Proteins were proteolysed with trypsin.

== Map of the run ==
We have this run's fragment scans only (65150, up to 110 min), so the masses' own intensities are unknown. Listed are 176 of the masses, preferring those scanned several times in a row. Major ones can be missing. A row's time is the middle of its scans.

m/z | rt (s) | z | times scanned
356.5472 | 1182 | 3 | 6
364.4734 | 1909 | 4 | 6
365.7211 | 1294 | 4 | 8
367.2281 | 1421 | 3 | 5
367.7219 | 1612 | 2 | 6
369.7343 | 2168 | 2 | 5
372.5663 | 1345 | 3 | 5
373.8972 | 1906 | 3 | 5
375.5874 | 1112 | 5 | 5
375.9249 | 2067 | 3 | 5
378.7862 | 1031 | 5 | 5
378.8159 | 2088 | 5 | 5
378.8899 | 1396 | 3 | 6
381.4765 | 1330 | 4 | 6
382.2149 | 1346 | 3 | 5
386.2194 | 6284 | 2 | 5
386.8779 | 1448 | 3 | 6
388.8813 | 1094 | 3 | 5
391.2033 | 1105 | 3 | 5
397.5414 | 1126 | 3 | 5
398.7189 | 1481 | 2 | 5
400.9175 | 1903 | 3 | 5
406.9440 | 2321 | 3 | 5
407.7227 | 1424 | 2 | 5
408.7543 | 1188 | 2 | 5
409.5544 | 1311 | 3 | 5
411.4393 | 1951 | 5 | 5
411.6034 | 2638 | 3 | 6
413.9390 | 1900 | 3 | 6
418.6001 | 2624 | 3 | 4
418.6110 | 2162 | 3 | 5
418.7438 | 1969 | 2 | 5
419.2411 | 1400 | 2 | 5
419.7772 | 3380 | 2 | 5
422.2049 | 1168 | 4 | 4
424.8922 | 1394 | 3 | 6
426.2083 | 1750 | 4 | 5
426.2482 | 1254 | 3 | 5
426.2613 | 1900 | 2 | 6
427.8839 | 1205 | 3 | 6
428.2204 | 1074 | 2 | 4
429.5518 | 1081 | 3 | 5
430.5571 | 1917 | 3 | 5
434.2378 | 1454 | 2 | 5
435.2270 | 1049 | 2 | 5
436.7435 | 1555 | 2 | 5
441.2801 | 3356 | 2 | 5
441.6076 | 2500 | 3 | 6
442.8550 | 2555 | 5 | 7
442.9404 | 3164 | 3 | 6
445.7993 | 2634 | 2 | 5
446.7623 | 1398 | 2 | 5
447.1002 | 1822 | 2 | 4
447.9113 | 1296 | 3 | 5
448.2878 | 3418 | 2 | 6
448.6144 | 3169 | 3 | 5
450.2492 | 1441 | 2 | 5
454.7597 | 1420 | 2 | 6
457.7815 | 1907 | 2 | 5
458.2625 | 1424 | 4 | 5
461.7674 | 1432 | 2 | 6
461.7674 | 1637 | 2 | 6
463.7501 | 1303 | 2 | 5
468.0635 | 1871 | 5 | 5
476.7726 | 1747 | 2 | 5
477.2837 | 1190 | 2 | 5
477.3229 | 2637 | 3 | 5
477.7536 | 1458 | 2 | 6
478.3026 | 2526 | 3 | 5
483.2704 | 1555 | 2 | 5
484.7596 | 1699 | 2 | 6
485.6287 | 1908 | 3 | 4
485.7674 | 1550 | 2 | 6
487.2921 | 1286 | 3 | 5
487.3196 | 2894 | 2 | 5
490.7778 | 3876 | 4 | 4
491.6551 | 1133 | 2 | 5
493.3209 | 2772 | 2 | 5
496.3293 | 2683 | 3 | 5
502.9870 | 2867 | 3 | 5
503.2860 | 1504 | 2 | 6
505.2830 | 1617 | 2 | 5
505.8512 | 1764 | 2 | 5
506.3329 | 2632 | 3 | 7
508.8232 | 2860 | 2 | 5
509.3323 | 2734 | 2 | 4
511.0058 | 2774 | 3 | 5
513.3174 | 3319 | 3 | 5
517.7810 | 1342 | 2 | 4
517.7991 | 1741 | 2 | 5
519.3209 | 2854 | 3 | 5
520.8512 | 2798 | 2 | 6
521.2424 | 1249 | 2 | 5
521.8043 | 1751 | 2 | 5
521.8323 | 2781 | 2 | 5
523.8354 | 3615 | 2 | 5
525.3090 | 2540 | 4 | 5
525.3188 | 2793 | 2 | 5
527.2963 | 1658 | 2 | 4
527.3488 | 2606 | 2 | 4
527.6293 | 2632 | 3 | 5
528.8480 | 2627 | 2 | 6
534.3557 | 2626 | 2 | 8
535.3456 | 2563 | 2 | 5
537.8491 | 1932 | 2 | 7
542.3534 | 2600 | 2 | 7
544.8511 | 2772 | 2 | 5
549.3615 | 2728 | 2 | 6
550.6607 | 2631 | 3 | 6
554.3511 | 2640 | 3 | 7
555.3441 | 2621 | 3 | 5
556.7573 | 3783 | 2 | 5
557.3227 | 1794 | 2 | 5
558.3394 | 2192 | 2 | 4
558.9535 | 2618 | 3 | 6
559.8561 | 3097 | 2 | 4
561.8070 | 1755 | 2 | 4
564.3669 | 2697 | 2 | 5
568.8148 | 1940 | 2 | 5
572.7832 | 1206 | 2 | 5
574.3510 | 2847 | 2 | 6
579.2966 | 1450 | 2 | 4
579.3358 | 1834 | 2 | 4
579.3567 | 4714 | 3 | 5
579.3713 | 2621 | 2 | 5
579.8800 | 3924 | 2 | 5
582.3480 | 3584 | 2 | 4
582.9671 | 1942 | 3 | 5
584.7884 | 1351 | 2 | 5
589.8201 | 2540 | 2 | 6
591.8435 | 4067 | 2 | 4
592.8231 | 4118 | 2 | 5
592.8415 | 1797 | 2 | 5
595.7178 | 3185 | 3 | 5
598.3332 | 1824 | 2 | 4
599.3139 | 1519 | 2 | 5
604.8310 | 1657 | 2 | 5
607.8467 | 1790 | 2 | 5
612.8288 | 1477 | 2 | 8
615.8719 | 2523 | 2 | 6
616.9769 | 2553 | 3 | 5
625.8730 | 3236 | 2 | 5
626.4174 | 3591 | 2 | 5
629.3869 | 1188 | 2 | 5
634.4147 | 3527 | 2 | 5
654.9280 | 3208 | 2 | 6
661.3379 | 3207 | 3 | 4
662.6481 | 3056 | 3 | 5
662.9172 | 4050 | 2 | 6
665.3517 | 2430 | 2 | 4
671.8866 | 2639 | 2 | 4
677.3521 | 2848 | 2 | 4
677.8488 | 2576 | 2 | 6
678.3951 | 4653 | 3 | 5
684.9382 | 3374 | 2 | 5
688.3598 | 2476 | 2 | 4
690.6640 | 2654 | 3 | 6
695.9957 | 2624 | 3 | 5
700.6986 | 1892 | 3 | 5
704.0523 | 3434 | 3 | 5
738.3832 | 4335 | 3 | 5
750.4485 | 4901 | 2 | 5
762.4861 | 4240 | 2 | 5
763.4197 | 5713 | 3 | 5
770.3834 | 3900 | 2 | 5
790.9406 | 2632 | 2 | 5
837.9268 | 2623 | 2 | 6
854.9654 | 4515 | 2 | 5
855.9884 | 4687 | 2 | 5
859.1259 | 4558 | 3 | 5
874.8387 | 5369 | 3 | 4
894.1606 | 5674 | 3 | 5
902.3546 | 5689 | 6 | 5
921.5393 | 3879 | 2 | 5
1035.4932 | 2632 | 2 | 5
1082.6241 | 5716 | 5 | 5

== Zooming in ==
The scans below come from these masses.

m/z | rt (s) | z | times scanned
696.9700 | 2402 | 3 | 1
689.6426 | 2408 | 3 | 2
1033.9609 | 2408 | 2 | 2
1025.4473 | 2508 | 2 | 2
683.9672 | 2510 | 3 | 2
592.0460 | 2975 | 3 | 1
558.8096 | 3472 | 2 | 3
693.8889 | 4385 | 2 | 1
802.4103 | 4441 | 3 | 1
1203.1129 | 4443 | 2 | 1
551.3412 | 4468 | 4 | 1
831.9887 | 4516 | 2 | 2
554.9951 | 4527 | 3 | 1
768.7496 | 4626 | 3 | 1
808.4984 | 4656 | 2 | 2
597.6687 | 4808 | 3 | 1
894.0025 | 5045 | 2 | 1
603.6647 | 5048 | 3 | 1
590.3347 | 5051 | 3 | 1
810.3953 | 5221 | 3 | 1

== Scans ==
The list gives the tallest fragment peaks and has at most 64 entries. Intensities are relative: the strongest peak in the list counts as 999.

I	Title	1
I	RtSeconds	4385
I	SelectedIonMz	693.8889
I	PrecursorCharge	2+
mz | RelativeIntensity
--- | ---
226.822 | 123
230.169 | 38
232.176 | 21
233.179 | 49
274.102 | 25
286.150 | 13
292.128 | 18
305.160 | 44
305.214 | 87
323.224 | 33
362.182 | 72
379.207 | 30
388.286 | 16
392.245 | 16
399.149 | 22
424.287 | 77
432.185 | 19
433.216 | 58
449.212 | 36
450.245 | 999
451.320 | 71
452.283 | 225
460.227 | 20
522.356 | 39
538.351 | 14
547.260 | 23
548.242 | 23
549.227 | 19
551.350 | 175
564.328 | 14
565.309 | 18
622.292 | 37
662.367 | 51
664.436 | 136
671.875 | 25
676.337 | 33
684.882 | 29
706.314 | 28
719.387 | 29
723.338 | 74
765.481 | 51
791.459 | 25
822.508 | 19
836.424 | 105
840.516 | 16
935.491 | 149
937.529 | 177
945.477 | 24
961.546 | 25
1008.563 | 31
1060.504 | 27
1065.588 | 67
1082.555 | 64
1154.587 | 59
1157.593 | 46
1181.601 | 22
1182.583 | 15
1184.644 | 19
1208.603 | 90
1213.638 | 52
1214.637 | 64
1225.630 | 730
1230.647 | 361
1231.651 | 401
Sequences that fit: {"[TMTpro]-FVITGDAGFR": "99%"}
Assignments: 379.21 y3, 450.25 y4, 622.29 y6, 723.34 y7, 836.42 y8, 935.49 y9, 452.28 b1, 551.35 b2, 664.44 b3, 765.48 b4, 822.51 b5, 937.53 b6, 1008.56 b7, 1065.59 b8, 305.16 y2-17, 362.18 y3-17, 433.22 y4-17, 547.26 y5-18, 548.24 y5-17, 706.31 y7-17, 424.29 a1, 684.88 p-18^2, 274.10 internal-TGD, 305.21 tag ion

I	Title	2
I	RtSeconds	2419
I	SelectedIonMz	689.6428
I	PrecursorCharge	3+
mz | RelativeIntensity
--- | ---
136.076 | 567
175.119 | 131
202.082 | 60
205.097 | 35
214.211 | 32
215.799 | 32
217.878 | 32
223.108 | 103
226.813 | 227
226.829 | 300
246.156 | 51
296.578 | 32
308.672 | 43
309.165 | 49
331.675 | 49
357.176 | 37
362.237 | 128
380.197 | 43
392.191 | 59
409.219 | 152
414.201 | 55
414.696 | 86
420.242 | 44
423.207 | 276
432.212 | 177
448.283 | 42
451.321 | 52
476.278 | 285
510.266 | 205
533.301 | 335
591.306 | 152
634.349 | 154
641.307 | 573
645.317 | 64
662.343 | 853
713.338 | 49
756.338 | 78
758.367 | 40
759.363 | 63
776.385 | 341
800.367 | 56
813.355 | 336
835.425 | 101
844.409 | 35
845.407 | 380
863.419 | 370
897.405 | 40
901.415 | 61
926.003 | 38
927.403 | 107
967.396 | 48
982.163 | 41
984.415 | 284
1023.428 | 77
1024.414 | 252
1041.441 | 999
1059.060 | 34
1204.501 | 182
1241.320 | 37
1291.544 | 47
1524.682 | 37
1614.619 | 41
Sequences that fit: {"[TMTpro]-GNGENSYGGNGDMTYAR": "99%"}
Assignments: 175.12 y1, 246.16 y2, 409.22 y3, 510.27 y4, 641.31 y5, 756.34 y6, 813.36 y7, 927.40 y8, 984.42 y9, 1041.44 y10, 1204.50 y11, 1291.54 y12, 362.24 b1, 476.28 b2, 533.30 b3, 662.34 b4, 776.39 b5, 863.42 b6, 392.19 y3-17, 967.40 y9-17, 1023.43 y10-18, 1024.41 y10-17, 645.32 b4-17, 759.36 b5-17, 845.41 b6-18, 448.28 a2, 634.35 a4, 835.43 a6, 202.08 internal-NS, 136.08 immonium Y

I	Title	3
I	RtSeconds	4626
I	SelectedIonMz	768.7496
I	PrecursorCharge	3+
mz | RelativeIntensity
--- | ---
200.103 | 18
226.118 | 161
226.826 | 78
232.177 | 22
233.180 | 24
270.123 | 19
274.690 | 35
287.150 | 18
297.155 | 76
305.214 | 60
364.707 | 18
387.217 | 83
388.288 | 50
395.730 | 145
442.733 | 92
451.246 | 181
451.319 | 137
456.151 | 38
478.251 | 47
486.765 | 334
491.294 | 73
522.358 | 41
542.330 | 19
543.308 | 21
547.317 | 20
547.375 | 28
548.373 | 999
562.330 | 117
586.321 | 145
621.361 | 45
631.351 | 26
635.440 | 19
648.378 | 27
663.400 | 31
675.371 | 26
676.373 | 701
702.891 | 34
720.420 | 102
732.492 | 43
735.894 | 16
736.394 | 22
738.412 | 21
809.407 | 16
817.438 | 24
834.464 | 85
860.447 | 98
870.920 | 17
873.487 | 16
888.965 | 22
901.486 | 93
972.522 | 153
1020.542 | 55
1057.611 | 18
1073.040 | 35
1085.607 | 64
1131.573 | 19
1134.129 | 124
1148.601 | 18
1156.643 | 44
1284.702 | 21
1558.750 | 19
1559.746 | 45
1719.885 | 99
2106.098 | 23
Sequences that fit: {"[TMTpro]-WANPQALAQWNGDPK[TMTpro]": "99%"}
Assignments: 451.32 y1, 548.37 y2, 274.69 y2^2, 663.40 y3, 720.42 y4, 834.46 y5, 1020.54 y6, 1148.60 y7, 491.29 b1, 562.33 b2, 676.37 b3, 901.49 b5, 972.52 b6, 1085.61 b7, 1156.64 b8, 1284.70 b9, 817.44 y5-17, 1131.57 y7-17, 648.38 a3, 873.49 a5, 1057.61 a7, 200.10 internal-QA, 226.12 internal-PQ, 297.16 internal-PQA, 305.21 tag ion

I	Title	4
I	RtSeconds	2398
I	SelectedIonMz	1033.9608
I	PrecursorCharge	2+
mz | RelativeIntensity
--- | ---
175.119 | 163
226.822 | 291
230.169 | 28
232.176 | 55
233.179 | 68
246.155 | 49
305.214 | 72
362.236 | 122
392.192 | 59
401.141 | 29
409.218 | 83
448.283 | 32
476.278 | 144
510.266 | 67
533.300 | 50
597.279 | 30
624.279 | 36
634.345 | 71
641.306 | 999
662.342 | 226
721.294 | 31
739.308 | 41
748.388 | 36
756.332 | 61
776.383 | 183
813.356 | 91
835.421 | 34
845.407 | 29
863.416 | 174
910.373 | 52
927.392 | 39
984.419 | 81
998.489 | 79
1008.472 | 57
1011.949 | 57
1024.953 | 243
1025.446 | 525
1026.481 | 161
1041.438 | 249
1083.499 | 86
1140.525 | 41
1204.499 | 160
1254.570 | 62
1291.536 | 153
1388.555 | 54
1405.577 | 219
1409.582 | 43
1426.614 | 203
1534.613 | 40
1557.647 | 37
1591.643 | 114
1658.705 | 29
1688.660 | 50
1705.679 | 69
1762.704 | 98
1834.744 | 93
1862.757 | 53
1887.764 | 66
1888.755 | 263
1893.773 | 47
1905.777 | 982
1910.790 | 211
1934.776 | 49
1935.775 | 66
The same neutral mass as scan 2, in a different charge state and at about the same time. Shared peaks include that scan's y5, y6, y7, y8, y9, y10, y11 and y12.
Sequences that fit: {"[TMTpro]-GNGENSYGGNGDMTYAR": "99%"}
Assignments: 175.12 y1, 246.16 y2, 409.22 y3, 510.27 y4, 641.31 y5, 756.33 y6, 813.36 y7, 927.39 y8, 984.42 y9, 1041.44 y10, 1204.50 y11, 1291.54 y12, 1405.58 y13, 1534.61 y14, 1591.64 y15, 1705.68 y16, 362.24 b1, 476.28 b2, 533.30 b3, 662.34 b4, 776.38 b5, 863.42 b6, 1026.48 b7, 1083.50 b8, 1140.53 b9, 1254.57 b10, 1426.61 b12, 1557.65 b13, 1658.71 b14, 392.19 y3-17, 624.28 y5-17, 739.31 y6-17, 910.37 y8-17, 1388.56 y13-17, 1688.66 y16-17, 845.41 b6-18, 1008.47 b7-18, 1409.58 b12-17, 448.28 a2, 634.35 a4, 748.39 a5, 835.42 a6, 998.49 a7, 1024.95 p-18^2, 1025.45 p-17^2, 305.21 tag ion

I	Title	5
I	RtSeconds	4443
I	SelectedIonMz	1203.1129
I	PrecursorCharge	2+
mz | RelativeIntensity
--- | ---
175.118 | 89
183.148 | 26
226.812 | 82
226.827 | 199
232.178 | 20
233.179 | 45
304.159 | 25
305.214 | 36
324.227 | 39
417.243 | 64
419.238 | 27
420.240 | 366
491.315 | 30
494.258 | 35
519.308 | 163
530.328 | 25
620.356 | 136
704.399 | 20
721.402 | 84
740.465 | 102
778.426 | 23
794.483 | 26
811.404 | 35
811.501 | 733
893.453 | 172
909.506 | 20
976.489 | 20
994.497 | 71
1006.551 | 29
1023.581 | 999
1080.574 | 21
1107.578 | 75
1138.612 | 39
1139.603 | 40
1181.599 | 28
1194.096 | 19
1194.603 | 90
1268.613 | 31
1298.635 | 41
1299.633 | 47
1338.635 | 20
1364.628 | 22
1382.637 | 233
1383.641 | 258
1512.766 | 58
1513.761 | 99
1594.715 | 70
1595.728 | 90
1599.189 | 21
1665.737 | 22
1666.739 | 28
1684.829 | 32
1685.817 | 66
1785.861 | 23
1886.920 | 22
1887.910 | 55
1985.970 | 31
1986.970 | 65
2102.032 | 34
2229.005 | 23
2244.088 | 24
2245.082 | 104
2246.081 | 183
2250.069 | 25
Sequences that fit: {"[TMTpro]-DVTTGDTLC[Carbamidomethyl]DPDAPIILER": "99%"}
Assignments: 175.12 y1, 304.16 y2, 417.24 y3, 530.33 y4, 740.47 y6, 811.50 y7, 1023.58 y9, 1138.61 y10, 1298.64 y11, 1512.77 y13, 1684.83 y15, 1785.86 y16, 1886.92 y17, 1985.97 y18, 420.24 b1, 519.31 b2, 620.36 b3, 721.40 b4, 778.43 b5, 893.45 b6, 994.50 b7, 1107.58 b8, 1382.64 b10, 1594.72 b12, 909.51 y8-17, 1006.55 y9-17, 976.49 b7-18, 1364.63 b10-18, 491.32 a2, 1194.10 p-18^2, 1194.60 p-17^2, 324.23 internal-PII, 494.26 internal-PDAPI, 305.21 tag ion, 1299.63 y11 13C, 1383.64 b10 13C, 1513.76 y13 13C, 1595.73 b12 13C, 1986.97 y18 13C

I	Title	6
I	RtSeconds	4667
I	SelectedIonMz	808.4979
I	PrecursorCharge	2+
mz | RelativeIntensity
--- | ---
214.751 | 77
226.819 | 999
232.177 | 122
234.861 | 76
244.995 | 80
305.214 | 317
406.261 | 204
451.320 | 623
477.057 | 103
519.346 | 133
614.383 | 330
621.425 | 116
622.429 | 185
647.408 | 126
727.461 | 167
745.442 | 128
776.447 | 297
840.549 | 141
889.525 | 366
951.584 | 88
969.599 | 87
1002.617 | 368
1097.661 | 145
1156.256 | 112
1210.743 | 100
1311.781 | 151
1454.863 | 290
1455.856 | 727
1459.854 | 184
Sequences that fit: {"[TMTpro]-TLGAELLYK[TMTpro]": "99%"}
Assignments: 451.32 y1, 614.38 y2, 727.46 y3, 840.55 y4, 969.60 y5, 1097.66 y7, 1210.74 y8, 406.26 b1, 519.35 b2, 647.41 b4, 776.45 b5, 889.53 b6, 1002.62 b7, 951.58 y5-18, 305.21 tag ion

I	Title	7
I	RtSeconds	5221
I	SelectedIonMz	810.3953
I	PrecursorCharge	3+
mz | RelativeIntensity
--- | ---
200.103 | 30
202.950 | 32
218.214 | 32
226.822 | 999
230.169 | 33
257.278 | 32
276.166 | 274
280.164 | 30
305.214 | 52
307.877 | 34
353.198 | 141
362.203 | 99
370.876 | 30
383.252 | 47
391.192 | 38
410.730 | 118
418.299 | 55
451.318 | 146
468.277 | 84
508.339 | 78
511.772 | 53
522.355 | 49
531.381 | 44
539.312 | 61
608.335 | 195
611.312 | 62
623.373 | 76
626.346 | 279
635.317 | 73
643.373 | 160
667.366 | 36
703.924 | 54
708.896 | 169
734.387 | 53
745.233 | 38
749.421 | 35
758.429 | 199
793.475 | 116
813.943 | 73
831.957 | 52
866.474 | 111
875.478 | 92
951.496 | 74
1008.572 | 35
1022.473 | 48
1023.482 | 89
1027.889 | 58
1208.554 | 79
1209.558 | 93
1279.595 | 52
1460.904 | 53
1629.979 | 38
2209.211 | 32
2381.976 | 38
Sequences that fit: {"[TMTpro]-YASPPMAQAWC[Carbamidomethyl]QVMLDTR": "99%"}
Assignments: 276.17 y2, 391.19 y3, 635.32 y5, 734.39 y6, 1022.47 y8, 1208.55 y9, 1279.60 y10, 468.28 b1, 539.31 b2, 626.35 b3, 951.50 b6, 608.34 b3-18, 305.21 tag ion, 1209.56 y9 13C

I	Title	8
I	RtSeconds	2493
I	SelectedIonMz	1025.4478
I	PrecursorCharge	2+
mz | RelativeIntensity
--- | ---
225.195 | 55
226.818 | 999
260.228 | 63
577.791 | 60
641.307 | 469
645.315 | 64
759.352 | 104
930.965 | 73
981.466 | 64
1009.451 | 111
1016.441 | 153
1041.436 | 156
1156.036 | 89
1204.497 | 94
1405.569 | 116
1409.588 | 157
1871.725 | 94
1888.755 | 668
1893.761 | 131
Sequences that fit: {"[TMTpro]-GN[Ammonia-loss]GENSYGGNGDMTYAR": "35%", "something else": "65%"}
Assignments: 641.31 y5, 1041.44 y10, 1204.50 y11, 1405.57 y13, 645.32 b4, 759.35 b5, 1009.45 b7, 1409.59 b12, 1016.44 p-18^2

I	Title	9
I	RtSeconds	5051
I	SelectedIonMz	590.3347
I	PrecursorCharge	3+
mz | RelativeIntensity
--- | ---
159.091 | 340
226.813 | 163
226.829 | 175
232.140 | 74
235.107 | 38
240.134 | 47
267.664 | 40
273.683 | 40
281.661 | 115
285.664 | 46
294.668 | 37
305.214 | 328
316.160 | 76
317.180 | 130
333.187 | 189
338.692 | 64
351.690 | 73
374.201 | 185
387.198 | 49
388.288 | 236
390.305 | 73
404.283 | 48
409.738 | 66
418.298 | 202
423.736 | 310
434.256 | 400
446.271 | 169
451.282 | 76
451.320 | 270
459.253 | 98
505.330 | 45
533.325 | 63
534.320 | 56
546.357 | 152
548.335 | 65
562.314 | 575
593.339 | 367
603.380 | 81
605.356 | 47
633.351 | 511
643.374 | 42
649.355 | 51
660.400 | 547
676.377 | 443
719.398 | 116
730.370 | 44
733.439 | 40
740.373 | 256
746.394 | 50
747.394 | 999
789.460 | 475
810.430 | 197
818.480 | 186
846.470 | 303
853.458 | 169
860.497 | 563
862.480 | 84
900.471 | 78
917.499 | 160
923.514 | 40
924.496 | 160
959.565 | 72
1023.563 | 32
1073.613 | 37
Sequences that fit: {"[TMTpro]-IQGGWLDFD[Dehydrated]K[TMTpro]": "75%", "[TMTpro]-IQGGWLD[Dehydrated]FDK[TMTpro]": "15%"}
Assignments (top candidate): 451.32 y1, 548.34 y2, 810.43 y4, 923.51 y5, 418.30 b1, 546.36 b2, 603.38 b3, 660.40 b4, 846.47 b5, 959.57 b6, 643.37 b4-17, 390.31 a1, 818.48 a5, 159.09 immonium W, 305.21 tag ion

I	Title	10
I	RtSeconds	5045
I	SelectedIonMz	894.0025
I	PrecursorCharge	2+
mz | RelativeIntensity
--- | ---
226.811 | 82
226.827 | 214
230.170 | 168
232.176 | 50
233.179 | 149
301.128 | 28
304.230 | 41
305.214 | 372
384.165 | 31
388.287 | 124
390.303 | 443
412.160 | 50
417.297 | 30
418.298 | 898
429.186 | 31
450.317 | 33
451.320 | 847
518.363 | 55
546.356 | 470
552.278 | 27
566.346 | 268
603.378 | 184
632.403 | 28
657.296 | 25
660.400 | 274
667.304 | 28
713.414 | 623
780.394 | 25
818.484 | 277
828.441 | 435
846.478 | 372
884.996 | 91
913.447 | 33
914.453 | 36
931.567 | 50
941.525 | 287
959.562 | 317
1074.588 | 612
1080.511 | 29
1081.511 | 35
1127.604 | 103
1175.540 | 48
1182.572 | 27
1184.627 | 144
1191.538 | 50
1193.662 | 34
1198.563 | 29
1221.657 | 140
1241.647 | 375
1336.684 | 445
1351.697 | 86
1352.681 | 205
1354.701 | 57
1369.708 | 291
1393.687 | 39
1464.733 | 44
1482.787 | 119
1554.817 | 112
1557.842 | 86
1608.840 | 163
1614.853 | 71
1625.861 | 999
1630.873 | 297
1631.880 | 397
Sequences that fit: {"[TMTpro]-IQGGWLDFDK[TMTpro]": "99%"}
Assignments: 451.32 y1, 566.35 y2, 713.41 y3, 828.44 y4, 941.53 y5, 1127.60 y6, 1184.63 y7, 1241.65 y8, 1369.71 y9, 418.30 b1, 546.36 b2, 603.38 b3, 660.40 b4, 846.48 b5, 959.56 b6, 1074.59 b7, 1221.66 b8, 1336.68 b9, 1351.70 y9-18, 1352.68 y9-17, 390.30 a1, 518.36 a2, 632.40 a4, 818.48 a5, 931.57 a6, 1193.66 a8, 885.00 p-18^2, 301.13 internal-GGW, 429.19 internal-QGGW, 305.21 tag ion

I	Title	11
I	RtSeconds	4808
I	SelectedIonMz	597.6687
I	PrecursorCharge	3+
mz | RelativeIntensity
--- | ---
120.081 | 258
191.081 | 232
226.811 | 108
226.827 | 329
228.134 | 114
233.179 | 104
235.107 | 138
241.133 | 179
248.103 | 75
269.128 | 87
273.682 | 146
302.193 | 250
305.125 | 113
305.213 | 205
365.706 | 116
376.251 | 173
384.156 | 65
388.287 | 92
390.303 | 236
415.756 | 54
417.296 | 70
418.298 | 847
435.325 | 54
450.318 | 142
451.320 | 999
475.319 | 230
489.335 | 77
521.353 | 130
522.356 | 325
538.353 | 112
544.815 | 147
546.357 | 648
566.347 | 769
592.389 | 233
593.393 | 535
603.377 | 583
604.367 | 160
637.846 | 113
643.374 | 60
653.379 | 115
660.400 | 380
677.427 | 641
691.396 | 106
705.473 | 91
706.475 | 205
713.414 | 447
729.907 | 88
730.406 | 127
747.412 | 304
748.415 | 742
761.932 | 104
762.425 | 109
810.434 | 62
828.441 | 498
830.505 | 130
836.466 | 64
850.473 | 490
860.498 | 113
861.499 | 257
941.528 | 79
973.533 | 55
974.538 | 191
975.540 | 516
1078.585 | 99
Relative to scan 10, this peptide measures about 3.99 Da heavier. Recurring here: that scan's b2, b3, b4, y1, y2, y3, y4 and y5. Moved by the same mass: that scan's b5 to 850.47, b7 to 1078.59.
Sequences that fit: {"[TMTpro]-IQGGW[Trp->Kynurenin]LDFDK[TMTpro]": "90%"}
Assignments: 451.32 y1, 566.35 y2, 713.41 y3, 828.44 y4, 941.53 y5, 418.30 b1, 546.36 b2, 603.38 b3, 660.40 b4, 850.47 b5, 1078.59 b7, 810.43 y4-18, 643.37 b4-17, 390.30 a1, 248.10 internal-GW[Trp->Kynurenin], 305.13 internal-GGW[Trp->Kynurenin], 120.08 immonium F, 305.21 tag ion

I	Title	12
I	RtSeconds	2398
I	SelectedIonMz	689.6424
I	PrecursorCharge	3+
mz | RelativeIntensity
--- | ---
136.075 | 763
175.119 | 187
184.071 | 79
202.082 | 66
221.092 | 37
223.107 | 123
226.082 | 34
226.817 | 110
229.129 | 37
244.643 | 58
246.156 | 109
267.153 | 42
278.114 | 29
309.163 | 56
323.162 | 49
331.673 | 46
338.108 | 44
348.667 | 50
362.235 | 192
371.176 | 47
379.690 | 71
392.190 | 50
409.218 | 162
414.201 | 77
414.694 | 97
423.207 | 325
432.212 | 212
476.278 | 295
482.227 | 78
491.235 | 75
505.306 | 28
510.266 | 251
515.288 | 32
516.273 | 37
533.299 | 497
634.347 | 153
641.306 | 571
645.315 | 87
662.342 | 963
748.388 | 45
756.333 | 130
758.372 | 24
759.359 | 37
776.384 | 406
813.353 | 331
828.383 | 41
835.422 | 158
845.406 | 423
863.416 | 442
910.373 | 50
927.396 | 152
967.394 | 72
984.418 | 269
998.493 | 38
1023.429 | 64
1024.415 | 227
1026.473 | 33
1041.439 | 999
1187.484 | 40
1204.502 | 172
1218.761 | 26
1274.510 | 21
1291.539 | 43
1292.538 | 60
The same precursor as scan 2 and at about the same time. Recurring here: scan 2's y5, y6, y7, y8, y9, y10, y11 and y12.
Sequences that fit: {"[TMTpro]-GNGENSYGGNGDMTYAR": "99%"}
Assignments: 175.12 y1, 246.16 y2, 409.22 y3, 510.27 y4, 641.31 y5, 756.33 y6, 813.35 y7, 927.40 y8, 984.42 y9, 1041.44 y10, 1204.50 y11, 1291.54 y12, 362.24 b1, 476.28 b2, 533.30 b3, 662.34 b4, 776.38 b5, 863.42 b6, 1026.47 b7, 229.13 y2-17, 392.19 y3-17, 910.37 y8-17, 967.39 y9-17, 1023.43 y10-18, 1024.42 y10-17, 1187.48 y11-17, 1274.51 y12-17, 515.29 b3-18, 516.27 b3-17, 645.32 b4-17, 758.37 b5-18, 759.36 b5-17, 845.41 b6-18, 505.31 a3, 634.35 a4, 748.39 a5, 835.42 a6, 184.07 internal-NS-18, 202.08 internal-NS, 221.09 internal-YG, 278.11 internal-YGG, 136.08 immonium Y, 1292.54 y12 13C

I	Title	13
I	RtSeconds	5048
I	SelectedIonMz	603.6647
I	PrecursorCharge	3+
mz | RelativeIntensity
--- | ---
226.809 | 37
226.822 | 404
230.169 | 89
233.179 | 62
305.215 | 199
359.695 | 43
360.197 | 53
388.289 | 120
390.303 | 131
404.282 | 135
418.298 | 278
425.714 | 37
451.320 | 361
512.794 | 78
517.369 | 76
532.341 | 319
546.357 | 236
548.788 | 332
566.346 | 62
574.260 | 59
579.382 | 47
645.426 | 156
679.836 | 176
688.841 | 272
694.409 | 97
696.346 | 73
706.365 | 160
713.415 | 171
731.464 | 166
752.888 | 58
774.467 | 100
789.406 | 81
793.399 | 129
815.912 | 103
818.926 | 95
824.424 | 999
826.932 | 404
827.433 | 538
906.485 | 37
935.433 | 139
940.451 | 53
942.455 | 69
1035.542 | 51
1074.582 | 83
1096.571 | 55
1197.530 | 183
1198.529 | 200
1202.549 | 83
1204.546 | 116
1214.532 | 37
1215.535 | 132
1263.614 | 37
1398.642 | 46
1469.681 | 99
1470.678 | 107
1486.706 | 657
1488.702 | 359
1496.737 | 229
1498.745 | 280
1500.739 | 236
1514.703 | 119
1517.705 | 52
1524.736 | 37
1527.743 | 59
Sequences that fit: {"[TMTpro]-IQGGWLDFDK[TMTpro], carrying a sodium ion in place of a proton (+21.982 Da) at an undetermined site": "40%", "something else": "60%"}
Assignments: 451.32 y1, 566.35 y2, 713.42 y3, 425.71 y4^2, 696.35 y9^2, 418.30 b1, 546.36 b2, 1096.57 b7, 390.30 a1, 305.22 tag ion

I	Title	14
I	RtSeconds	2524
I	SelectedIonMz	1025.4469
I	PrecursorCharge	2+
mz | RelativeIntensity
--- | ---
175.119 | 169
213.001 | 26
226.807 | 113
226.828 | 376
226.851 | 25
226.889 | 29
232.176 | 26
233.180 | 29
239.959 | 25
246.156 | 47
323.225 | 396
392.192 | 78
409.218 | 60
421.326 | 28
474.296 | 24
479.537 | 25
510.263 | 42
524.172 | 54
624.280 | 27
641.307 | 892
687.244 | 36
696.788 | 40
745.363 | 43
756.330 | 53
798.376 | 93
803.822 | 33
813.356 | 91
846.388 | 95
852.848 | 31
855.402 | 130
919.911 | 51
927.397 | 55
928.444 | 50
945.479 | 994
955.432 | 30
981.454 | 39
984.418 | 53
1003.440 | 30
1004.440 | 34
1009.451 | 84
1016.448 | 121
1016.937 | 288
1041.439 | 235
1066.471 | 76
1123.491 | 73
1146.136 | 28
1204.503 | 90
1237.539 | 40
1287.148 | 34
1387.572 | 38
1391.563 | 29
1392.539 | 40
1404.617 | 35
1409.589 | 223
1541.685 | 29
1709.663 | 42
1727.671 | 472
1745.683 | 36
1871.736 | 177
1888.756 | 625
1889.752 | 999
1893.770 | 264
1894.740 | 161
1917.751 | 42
Against scan 12, this peptide measures about 17.03 Da lighter. Shared peaks include that scan's y4, y5, y6, y7, y8, y9, y10 and y11. Shifted by that mass: scan 12's b6 to 846.39, b7 to 1009.45.
Sequences that fit: {"[TMTpro]-GN[Ammonia-loss]GENSYGGNGDMTYAR": "55%", "[TMTpro]-GNGEN[Ammonia-loss]SYGGNGDMTYAR": "15%", "something else": "30%"}
Assignments (top candidate): 175.12 y1, 246.16 y2, 409.22 y3, 510.26 y4, 641.31 y5, 756.33 y6, 813.36 y7, 927.40 y8, 984.42 y9, 1041.44 y10, 1204.50 y11, 846.39 b6, 1009.45 b7, 1066.47 b8, 1123.49 b9, 1237.54 b10, 1409.59 b12, 392.19 y3-17, 624.28 y5-17, 1387.57 y13-18, 1391.56 b12-18, 981.45 a7, 1016.45 p-18^2, 1016.94 p-17^2

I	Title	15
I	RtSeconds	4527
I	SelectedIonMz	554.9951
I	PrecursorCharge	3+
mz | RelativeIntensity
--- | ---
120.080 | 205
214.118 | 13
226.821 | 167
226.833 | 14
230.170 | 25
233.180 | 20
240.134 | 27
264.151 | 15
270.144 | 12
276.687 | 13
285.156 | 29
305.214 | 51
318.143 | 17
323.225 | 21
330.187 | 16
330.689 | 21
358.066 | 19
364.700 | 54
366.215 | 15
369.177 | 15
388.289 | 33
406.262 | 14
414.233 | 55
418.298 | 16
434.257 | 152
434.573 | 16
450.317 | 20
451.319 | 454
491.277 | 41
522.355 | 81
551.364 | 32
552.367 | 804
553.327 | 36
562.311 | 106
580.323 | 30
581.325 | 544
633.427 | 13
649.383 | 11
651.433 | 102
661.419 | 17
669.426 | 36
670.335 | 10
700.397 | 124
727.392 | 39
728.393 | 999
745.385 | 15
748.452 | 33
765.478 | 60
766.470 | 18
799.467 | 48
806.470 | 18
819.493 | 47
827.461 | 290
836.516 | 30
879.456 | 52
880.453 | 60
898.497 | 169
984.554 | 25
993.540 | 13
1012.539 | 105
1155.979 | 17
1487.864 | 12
Sequences that fit: {"[TMTpro]-EFFVANVTK[TMTpro]": "99%"}
Assignments: 451.32 y1, 552.37 y2, 276.69 y2^2, 651.43 y3, 765.48 y4, 836.52 y5, 434.26 b1, 581.33 b2, 728.39 b3, 827.46 b4, 898.50 b5, 1012.54 b6, 633.43 y3-18, 748.45 y4-17, 819.49 y5-17, 406.26 a1, 553.33 a2, 700.40 a3, 799.47 a4, 214.12 internal-NV, 285.16 internal-VAN, 120.08 immonium F, 305.21 tag ion

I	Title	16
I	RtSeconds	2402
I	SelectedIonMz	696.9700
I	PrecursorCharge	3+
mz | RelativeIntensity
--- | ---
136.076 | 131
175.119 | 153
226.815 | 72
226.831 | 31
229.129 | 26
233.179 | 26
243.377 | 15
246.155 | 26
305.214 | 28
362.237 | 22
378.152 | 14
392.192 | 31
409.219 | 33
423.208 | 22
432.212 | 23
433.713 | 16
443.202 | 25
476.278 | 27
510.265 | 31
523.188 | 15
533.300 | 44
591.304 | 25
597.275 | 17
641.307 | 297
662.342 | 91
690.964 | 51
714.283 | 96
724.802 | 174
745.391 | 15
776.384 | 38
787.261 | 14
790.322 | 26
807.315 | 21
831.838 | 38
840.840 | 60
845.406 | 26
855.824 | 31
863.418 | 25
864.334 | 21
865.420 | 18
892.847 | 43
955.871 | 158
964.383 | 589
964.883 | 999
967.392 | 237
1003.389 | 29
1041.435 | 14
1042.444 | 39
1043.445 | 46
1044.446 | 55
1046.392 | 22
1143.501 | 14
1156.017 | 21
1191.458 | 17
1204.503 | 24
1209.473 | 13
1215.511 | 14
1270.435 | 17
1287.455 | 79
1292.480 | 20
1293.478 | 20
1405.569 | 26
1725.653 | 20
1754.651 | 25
Relative to scan 4, the neutral mass is about 21.98 Da heavier. Shared peaks include scan 4's b4, b5, b6, y1, y2, y3, y4 and y5.
Sequences that fit: {"[TMTpro]-GNGENSYGGNGDMTYAR with a sodium ion in place of a proton (+21.982 Da) (unlocalised)": "90%"}
Assignments: 175.12 y1, 246.16 y2, 409.22 y3, 510.27 y4, 641.31 y5, 714.28 y13^2, 807.32 y15^2, 864.33 y16^2, 362.24 b1, 476.28 b2, 533.30 b3, 662.34 b4, 776.38 b5, 863.42 b6, 229.13 y2-17, 392.19 y3-17, 1046.39 y10-17, 855.82 y16-17^2, 845.41 b6-18, 690.96 p-18^3, 136.08 immonium Y, 305.21 tag ion

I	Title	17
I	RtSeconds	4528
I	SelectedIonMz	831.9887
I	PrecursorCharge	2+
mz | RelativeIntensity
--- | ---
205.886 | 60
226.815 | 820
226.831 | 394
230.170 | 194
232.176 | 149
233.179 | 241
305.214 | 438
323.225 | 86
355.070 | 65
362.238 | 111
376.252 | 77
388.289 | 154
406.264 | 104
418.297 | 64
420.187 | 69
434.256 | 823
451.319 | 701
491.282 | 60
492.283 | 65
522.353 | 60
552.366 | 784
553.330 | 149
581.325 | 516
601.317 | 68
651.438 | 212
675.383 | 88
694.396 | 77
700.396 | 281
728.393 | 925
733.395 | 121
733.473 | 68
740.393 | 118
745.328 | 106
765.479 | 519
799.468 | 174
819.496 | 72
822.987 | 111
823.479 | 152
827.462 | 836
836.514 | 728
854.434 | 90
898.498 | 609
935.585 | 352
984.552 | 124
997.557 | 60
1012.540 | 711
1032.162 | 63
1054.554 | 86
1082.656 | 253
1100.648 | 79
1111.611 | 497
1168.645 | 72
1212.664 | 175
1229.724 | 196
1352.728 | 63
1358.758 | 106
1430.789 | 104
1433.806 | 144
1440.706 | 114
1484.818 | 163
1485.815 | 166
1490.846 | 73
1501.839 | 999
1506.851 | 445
The same neutral mass as scan 15, in a different charge state and at about the same time. The peaks in common include scan 15's b4, b5, b6, y1, y2, y3, y4 and y5.
Sequences that fit: {"[TMTpro]-EFFVANVTK[TMTpro]": "99%"}
Assignments: 451.32 y1, 552.37 y2, 651.44 y3, 765.48 y4, 836.51 y5, 935.59 y6, 1082.66 y7, 1229.72 y8, 434.26 b1, 581.33 b2, 728.39 b3, 827.46 b4, 898.50 b5, 1012.54 b6, 1111.61 b7, 1212.66 b8, 819.50 y5-17, 406.26 a1, 553.33 a2, 700.40 a3, 799.47 a4, 984.55 a6, 822.99 p-18^2, 823.48 p-17^2, 305.21 tag ion

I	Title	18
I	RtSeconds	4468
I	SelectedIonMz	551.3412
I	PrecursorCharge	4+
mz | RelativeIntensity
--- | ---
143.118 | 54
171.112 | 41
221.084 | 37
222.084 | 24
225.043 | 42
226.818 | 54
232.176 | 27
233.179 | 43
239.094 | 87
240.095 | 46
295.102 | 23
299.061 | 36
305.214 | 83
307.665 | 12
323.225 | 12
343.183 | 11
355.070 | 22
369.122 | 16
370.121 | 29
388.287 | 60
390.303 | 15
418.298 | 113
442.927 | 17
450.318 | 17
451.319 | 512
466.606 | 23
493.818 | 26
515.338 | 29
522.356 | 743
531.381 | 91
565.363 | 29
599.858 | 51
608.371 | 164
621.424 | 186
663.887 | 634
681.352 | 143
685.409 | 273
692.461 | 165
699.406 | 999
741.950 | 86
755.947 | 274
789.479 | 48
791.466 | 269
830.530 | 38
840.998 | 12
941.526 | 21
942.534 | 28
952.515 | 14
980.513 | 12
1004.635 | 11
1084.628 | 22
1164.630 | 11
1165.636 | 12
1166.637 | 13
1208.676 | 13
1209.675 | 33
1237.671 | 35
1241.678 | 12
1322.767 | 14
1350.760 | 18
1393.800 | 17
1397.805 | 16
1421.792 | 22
Sequences that fit: {"[TMTpro]-LLAIDRDPQAIAVAK[TMTpro]": "99%"}
Assignments: 451.32 y1, 522.36 y2, 621.42 y3, 692.46 y4, 1004.64 y7, 418.30 b1, 531.38 b2, 830.53 b5, 493.82 b6^2, 599.86 b8^2, 663.89 b9^2, 1397.81 b10, 699.41 b10^2, 755.95 b11^2, 791.47 b12^2, 841.00 b13^2, 1084.63 b7-17, 390.30 a1, 143.12 internal-AV-28, 171.11 internal-AV, 305.21 tag ion

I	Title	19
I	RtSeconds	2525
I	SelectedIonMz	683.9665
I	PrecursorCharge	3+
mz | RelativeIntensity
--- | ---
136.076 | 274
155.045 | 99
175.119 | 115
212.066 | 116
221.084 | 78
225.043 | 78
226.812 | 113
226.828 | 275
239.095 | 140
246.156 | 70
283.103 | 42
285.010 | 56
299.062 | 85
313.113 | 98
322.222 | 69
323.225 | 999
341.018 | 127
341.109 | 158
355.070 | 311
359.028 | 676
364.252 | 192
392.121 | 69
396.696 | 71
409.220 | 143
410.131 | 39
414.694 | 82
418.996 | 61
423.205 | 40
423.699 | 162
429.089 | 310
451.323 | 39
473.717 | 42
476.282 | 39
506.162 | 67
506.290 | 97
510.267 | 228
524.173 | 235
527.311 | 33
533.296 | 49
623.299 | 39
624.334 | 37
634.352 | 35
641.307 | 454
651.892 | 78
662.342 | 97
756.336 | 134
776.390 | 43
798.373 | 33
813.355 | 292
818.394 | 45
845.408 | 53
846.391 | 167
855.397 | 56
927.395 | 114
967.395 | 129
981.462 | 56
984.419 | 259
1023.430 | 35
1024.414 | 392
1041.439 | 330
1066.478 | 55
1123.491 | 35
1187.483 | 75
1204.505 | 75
Compared with scan 12, the neutral mass is about 17.03 Da lighter. Shared peaks include scan 12's y4, y5, y6, y7, y8, y9, y10 and y11. Shifted by that mass: that scan's b6 to 846.39.
Sequences that fit: {"[TMTpro]-GNGEN[Ammonia-loss]SYGGNGDMTYAR": "55%", "something else": "45%"}
Assignments: 175.12 y1, 246.16 y2, 409.22 y3, 510.27 y4, 641.31 y5, 756.34 y6, 813.36 y7, 927.40 y8, 984.42 y9, 1041.44 y10, 1204.51 y11, 476.28 b2, 533.30 b3, 662.34 b4, 846.39 b6, 1066.48 b8, 1123.49 b9, 623.30 y5-18, 967.40 y9-17, 1023.43 y10-18, 1024.41 y10-17, 1187.48 y11-17, 634.35 a4, 818.39 a6, 136.08 immonium Y

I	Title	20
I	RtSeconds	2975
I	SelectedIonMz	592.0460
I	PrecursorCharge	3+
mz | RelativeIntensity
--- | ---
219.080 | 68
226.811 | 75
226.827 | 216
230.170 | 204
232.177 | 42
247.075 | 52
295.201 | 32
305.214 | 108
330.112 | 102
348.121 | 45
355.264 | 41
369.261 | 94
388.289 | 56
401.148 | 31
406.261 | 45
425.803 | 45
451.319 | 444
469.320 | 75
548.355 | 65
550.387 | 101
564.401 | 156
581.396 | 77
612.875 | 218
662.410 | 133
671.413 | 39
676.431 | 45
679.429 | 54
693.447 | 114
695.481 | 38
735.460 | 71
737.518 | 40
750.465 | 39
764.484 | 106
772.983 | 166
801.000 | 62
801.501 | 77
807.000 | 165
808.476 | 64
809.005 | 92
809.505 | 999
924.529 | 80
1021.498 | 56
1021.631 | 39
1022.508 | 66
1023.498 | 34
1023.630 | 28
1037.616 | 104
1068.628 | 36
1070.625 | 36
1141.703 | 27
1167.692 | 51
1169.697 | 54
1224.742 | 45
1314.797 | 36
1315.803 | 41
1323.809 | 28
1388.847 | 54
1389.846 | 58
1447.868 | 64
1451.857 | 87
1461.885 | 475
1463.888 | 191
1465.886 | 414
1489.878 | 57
Sequences that fit: {"[TMTpro]-K[TMTpro]LSSAEVK[TMTpro]": "99%"}
Assignments: 451.32 y1, 550.39 y2, 679.43 y3, 750.47 y4, 924.53 y6, 1037.62 y7, 737.52 b1, 369.26 b1^2, 425.80 b2^2, 469.32 b3^2, 548.36 b5^2, 1224.74 b6, 612.88 b6^2, 1323.81 b7, 662.41 b7^2, 305.21 tag ion

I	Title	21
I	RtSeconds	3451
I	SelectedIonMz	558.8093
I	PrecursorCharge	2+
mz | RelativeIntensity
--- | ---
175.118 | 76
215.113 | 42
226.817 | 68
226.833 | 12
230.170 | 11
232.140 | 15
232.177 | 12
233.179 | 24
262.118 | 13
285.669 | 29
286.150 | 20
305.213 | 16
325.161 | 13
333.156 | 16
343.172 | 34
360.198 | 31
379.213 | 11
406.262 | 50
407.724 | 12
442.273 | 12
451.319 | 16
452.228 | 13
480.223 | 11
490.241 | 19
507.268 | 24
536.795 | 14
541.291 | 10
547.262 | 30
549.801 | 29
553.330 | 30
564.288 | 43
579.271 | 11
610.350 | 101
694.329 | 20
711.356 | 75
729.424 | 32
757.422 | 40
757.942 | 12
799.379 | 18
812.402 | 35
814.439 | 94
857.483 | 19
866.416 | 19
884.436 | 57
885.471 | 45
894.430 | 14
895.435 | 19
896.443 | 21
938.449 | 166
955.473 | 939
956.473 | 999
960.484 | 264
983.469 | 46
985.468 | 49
Sequences that fit: {"[TMTpro]-TFGFGAGR": "99%"}
Assignments: 175.12 y1, 232.14 y2, 360.20 y4, 507.27 y5, 564.29 y6, 711.36 y7, 406.26 b1, 553.33 b2, 610.35 b3, 757.42 b4, 814.44 b5, 885.47 b6, 215.11 y2-17, 286.15 y3-17, 343.17 y4-17, 490.24 y5-17, 547.26 y6-17, 694.33 y7-17, 729.42 a4, 857.48 a6, 549.80 p-18^2, 262.12 internal-GFG, 333.16 internal-GFGA, 305.21 tag ion

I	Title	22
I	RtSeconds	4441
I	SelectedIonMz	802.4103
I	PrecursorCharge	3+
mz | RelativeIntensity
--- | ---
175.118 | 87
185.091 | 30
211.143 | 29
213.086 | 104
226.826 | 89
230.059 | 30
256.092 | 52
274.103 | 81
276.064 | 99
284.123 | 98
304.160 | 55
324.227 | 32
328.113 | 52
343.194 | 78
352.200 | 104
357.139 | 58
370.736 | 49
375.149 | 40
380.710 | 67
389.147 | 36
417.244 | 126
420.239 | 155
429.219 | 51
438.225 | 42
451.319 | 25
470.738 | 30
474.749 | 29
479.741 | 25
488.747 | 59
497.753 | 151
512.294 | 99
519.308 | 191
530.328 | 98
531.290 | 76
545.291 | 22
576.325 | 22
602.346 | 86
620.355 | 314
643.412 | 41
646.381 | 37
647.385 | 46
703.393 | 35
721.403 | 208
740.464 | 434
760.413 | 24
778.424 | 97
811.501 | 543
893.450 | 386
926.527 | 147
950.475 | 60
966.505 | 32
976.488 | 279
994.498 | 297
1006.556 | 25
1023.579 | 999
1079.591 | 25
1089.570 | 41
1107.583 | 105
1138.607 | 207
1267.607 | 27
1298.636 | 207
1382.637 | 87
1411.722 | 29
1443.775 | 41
Same neutral mass as scan 5, in a different charge state and at about the same time. The peaks in common include that scan's y2, y3, y4, y6, y7, y9, y10 and y11.
Sequences that fit: {"[TMTpro]-DVTTGDTLC[Carbamidomethyl]DPDAPIILER": "99%"}
Assignments: 175.12 y1, 304.16 y2, 417.24 y3, 530.33 y4, 643.41 y5, 740.46 y6, 370.74 y6^2, 811.50 y7, 926.53 y8, 1023.58 y9, 512.29 y9^2, 1138.61 y10, 1298.64 y11, 1411.72 y12, 420.24 b1, 519.31 b2, 620.36 b3, 721.40 b4, 778.42 b5, 893.45 b6, 994.50 b7, 1107.58 b8, 1267.61 b9, 1382.64 b10, 1006.56 y9-17, 602.35 b3-18, 703.39 b4-18, 760.41 b5-18, 976.49 b7-18, 1089.57 b8-18, 966.51 a7, 1079.59 a8, 185.09 internal-DP-28, 211.14 internal-PI, 213.09 internal-DP, 256.09 internal-TGD-18, 274.10 internal-TGD, 276.06 internal-C[Carbamidomethyl]D, 284.12 internal-PDA, 324.23 internal-PII, 328.11 internal-DPD, 375.15 internal-TTGD, 389.15 internal-LC[Carbamidomethyl]D

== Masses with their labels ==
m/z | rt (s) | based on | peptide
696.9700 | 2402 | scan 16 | [TMTpro]-GNGENSYGGNGDMTYAR, carrying a sodium ion in place of a proton (+21.982 Da) at an undetermined site
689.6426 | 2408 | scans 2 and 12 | [TMTpro]-GNGENSYGGNGDMTYAR
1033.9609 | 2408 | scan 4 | [TMTpro]-GNGENSYGGNGDMTYAR
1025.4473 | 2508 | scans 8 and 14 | [TMTpro]-GN[Ammonia-loss]GENSYGGNGDMTYAR (uncertain)
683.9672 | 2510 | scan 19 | [TMTpro]-GNGEN[Ammonia-loss]SYGGNGDMTYAR (uncertain)
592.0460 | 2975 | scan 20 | [TMTpro]-K[TMTpro]LSSAEVK[TMTpro]
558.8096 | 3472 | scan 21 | [TMTpro]-TFGFGAGR
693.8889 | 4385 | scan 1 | [TMTpro]-FVITGDAGFR
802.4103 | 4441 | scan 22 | [TMTpro]-DVTTGDTLC[Carbamidomethyl]DPDAPIILER
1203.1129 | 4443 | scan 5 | [TMTpro]-DVTTGDTLC[Carbamidomethyl]DPDAPIILER
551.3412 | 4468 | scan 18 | [TMTpro]-LLAIDRDPQAIAVAK[TMTpro]
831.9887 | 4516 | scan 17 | [TMTpro]-EFFVANVTK[TMTpro]
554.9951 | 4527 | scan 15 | [TMTpro]-EFFVANVTK[TMTpro]
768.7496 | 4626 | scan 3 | [TMTpro]-WANPQALAQWNGDPK[TMTpro]
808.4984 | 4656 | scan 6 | [TMTpro]-TLGAELLYK[TMTpro]
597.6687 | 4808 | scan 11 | [TMTpro]-IQGGW[Trp->Kynurenin]LDFDK[TMTpro]
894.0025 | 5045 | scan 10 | [TMTpro]-IQGGWLDFDK[TMTpro]
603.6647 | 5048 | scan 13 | [TMTpro]-IQGGWLDFDK[TMTpro] plus a sodium ion in place of a proton (+21.982 Da), site not determined (only a guess)
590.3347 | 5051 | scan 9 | [TMTpro]-IQGGWLDFD[Dehydrated]K[TMTpro] (site uncertain)
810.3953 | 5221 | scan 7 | [TMTpro]-YASPPMAQAWC[Carbamidomethyl]QVMLDTR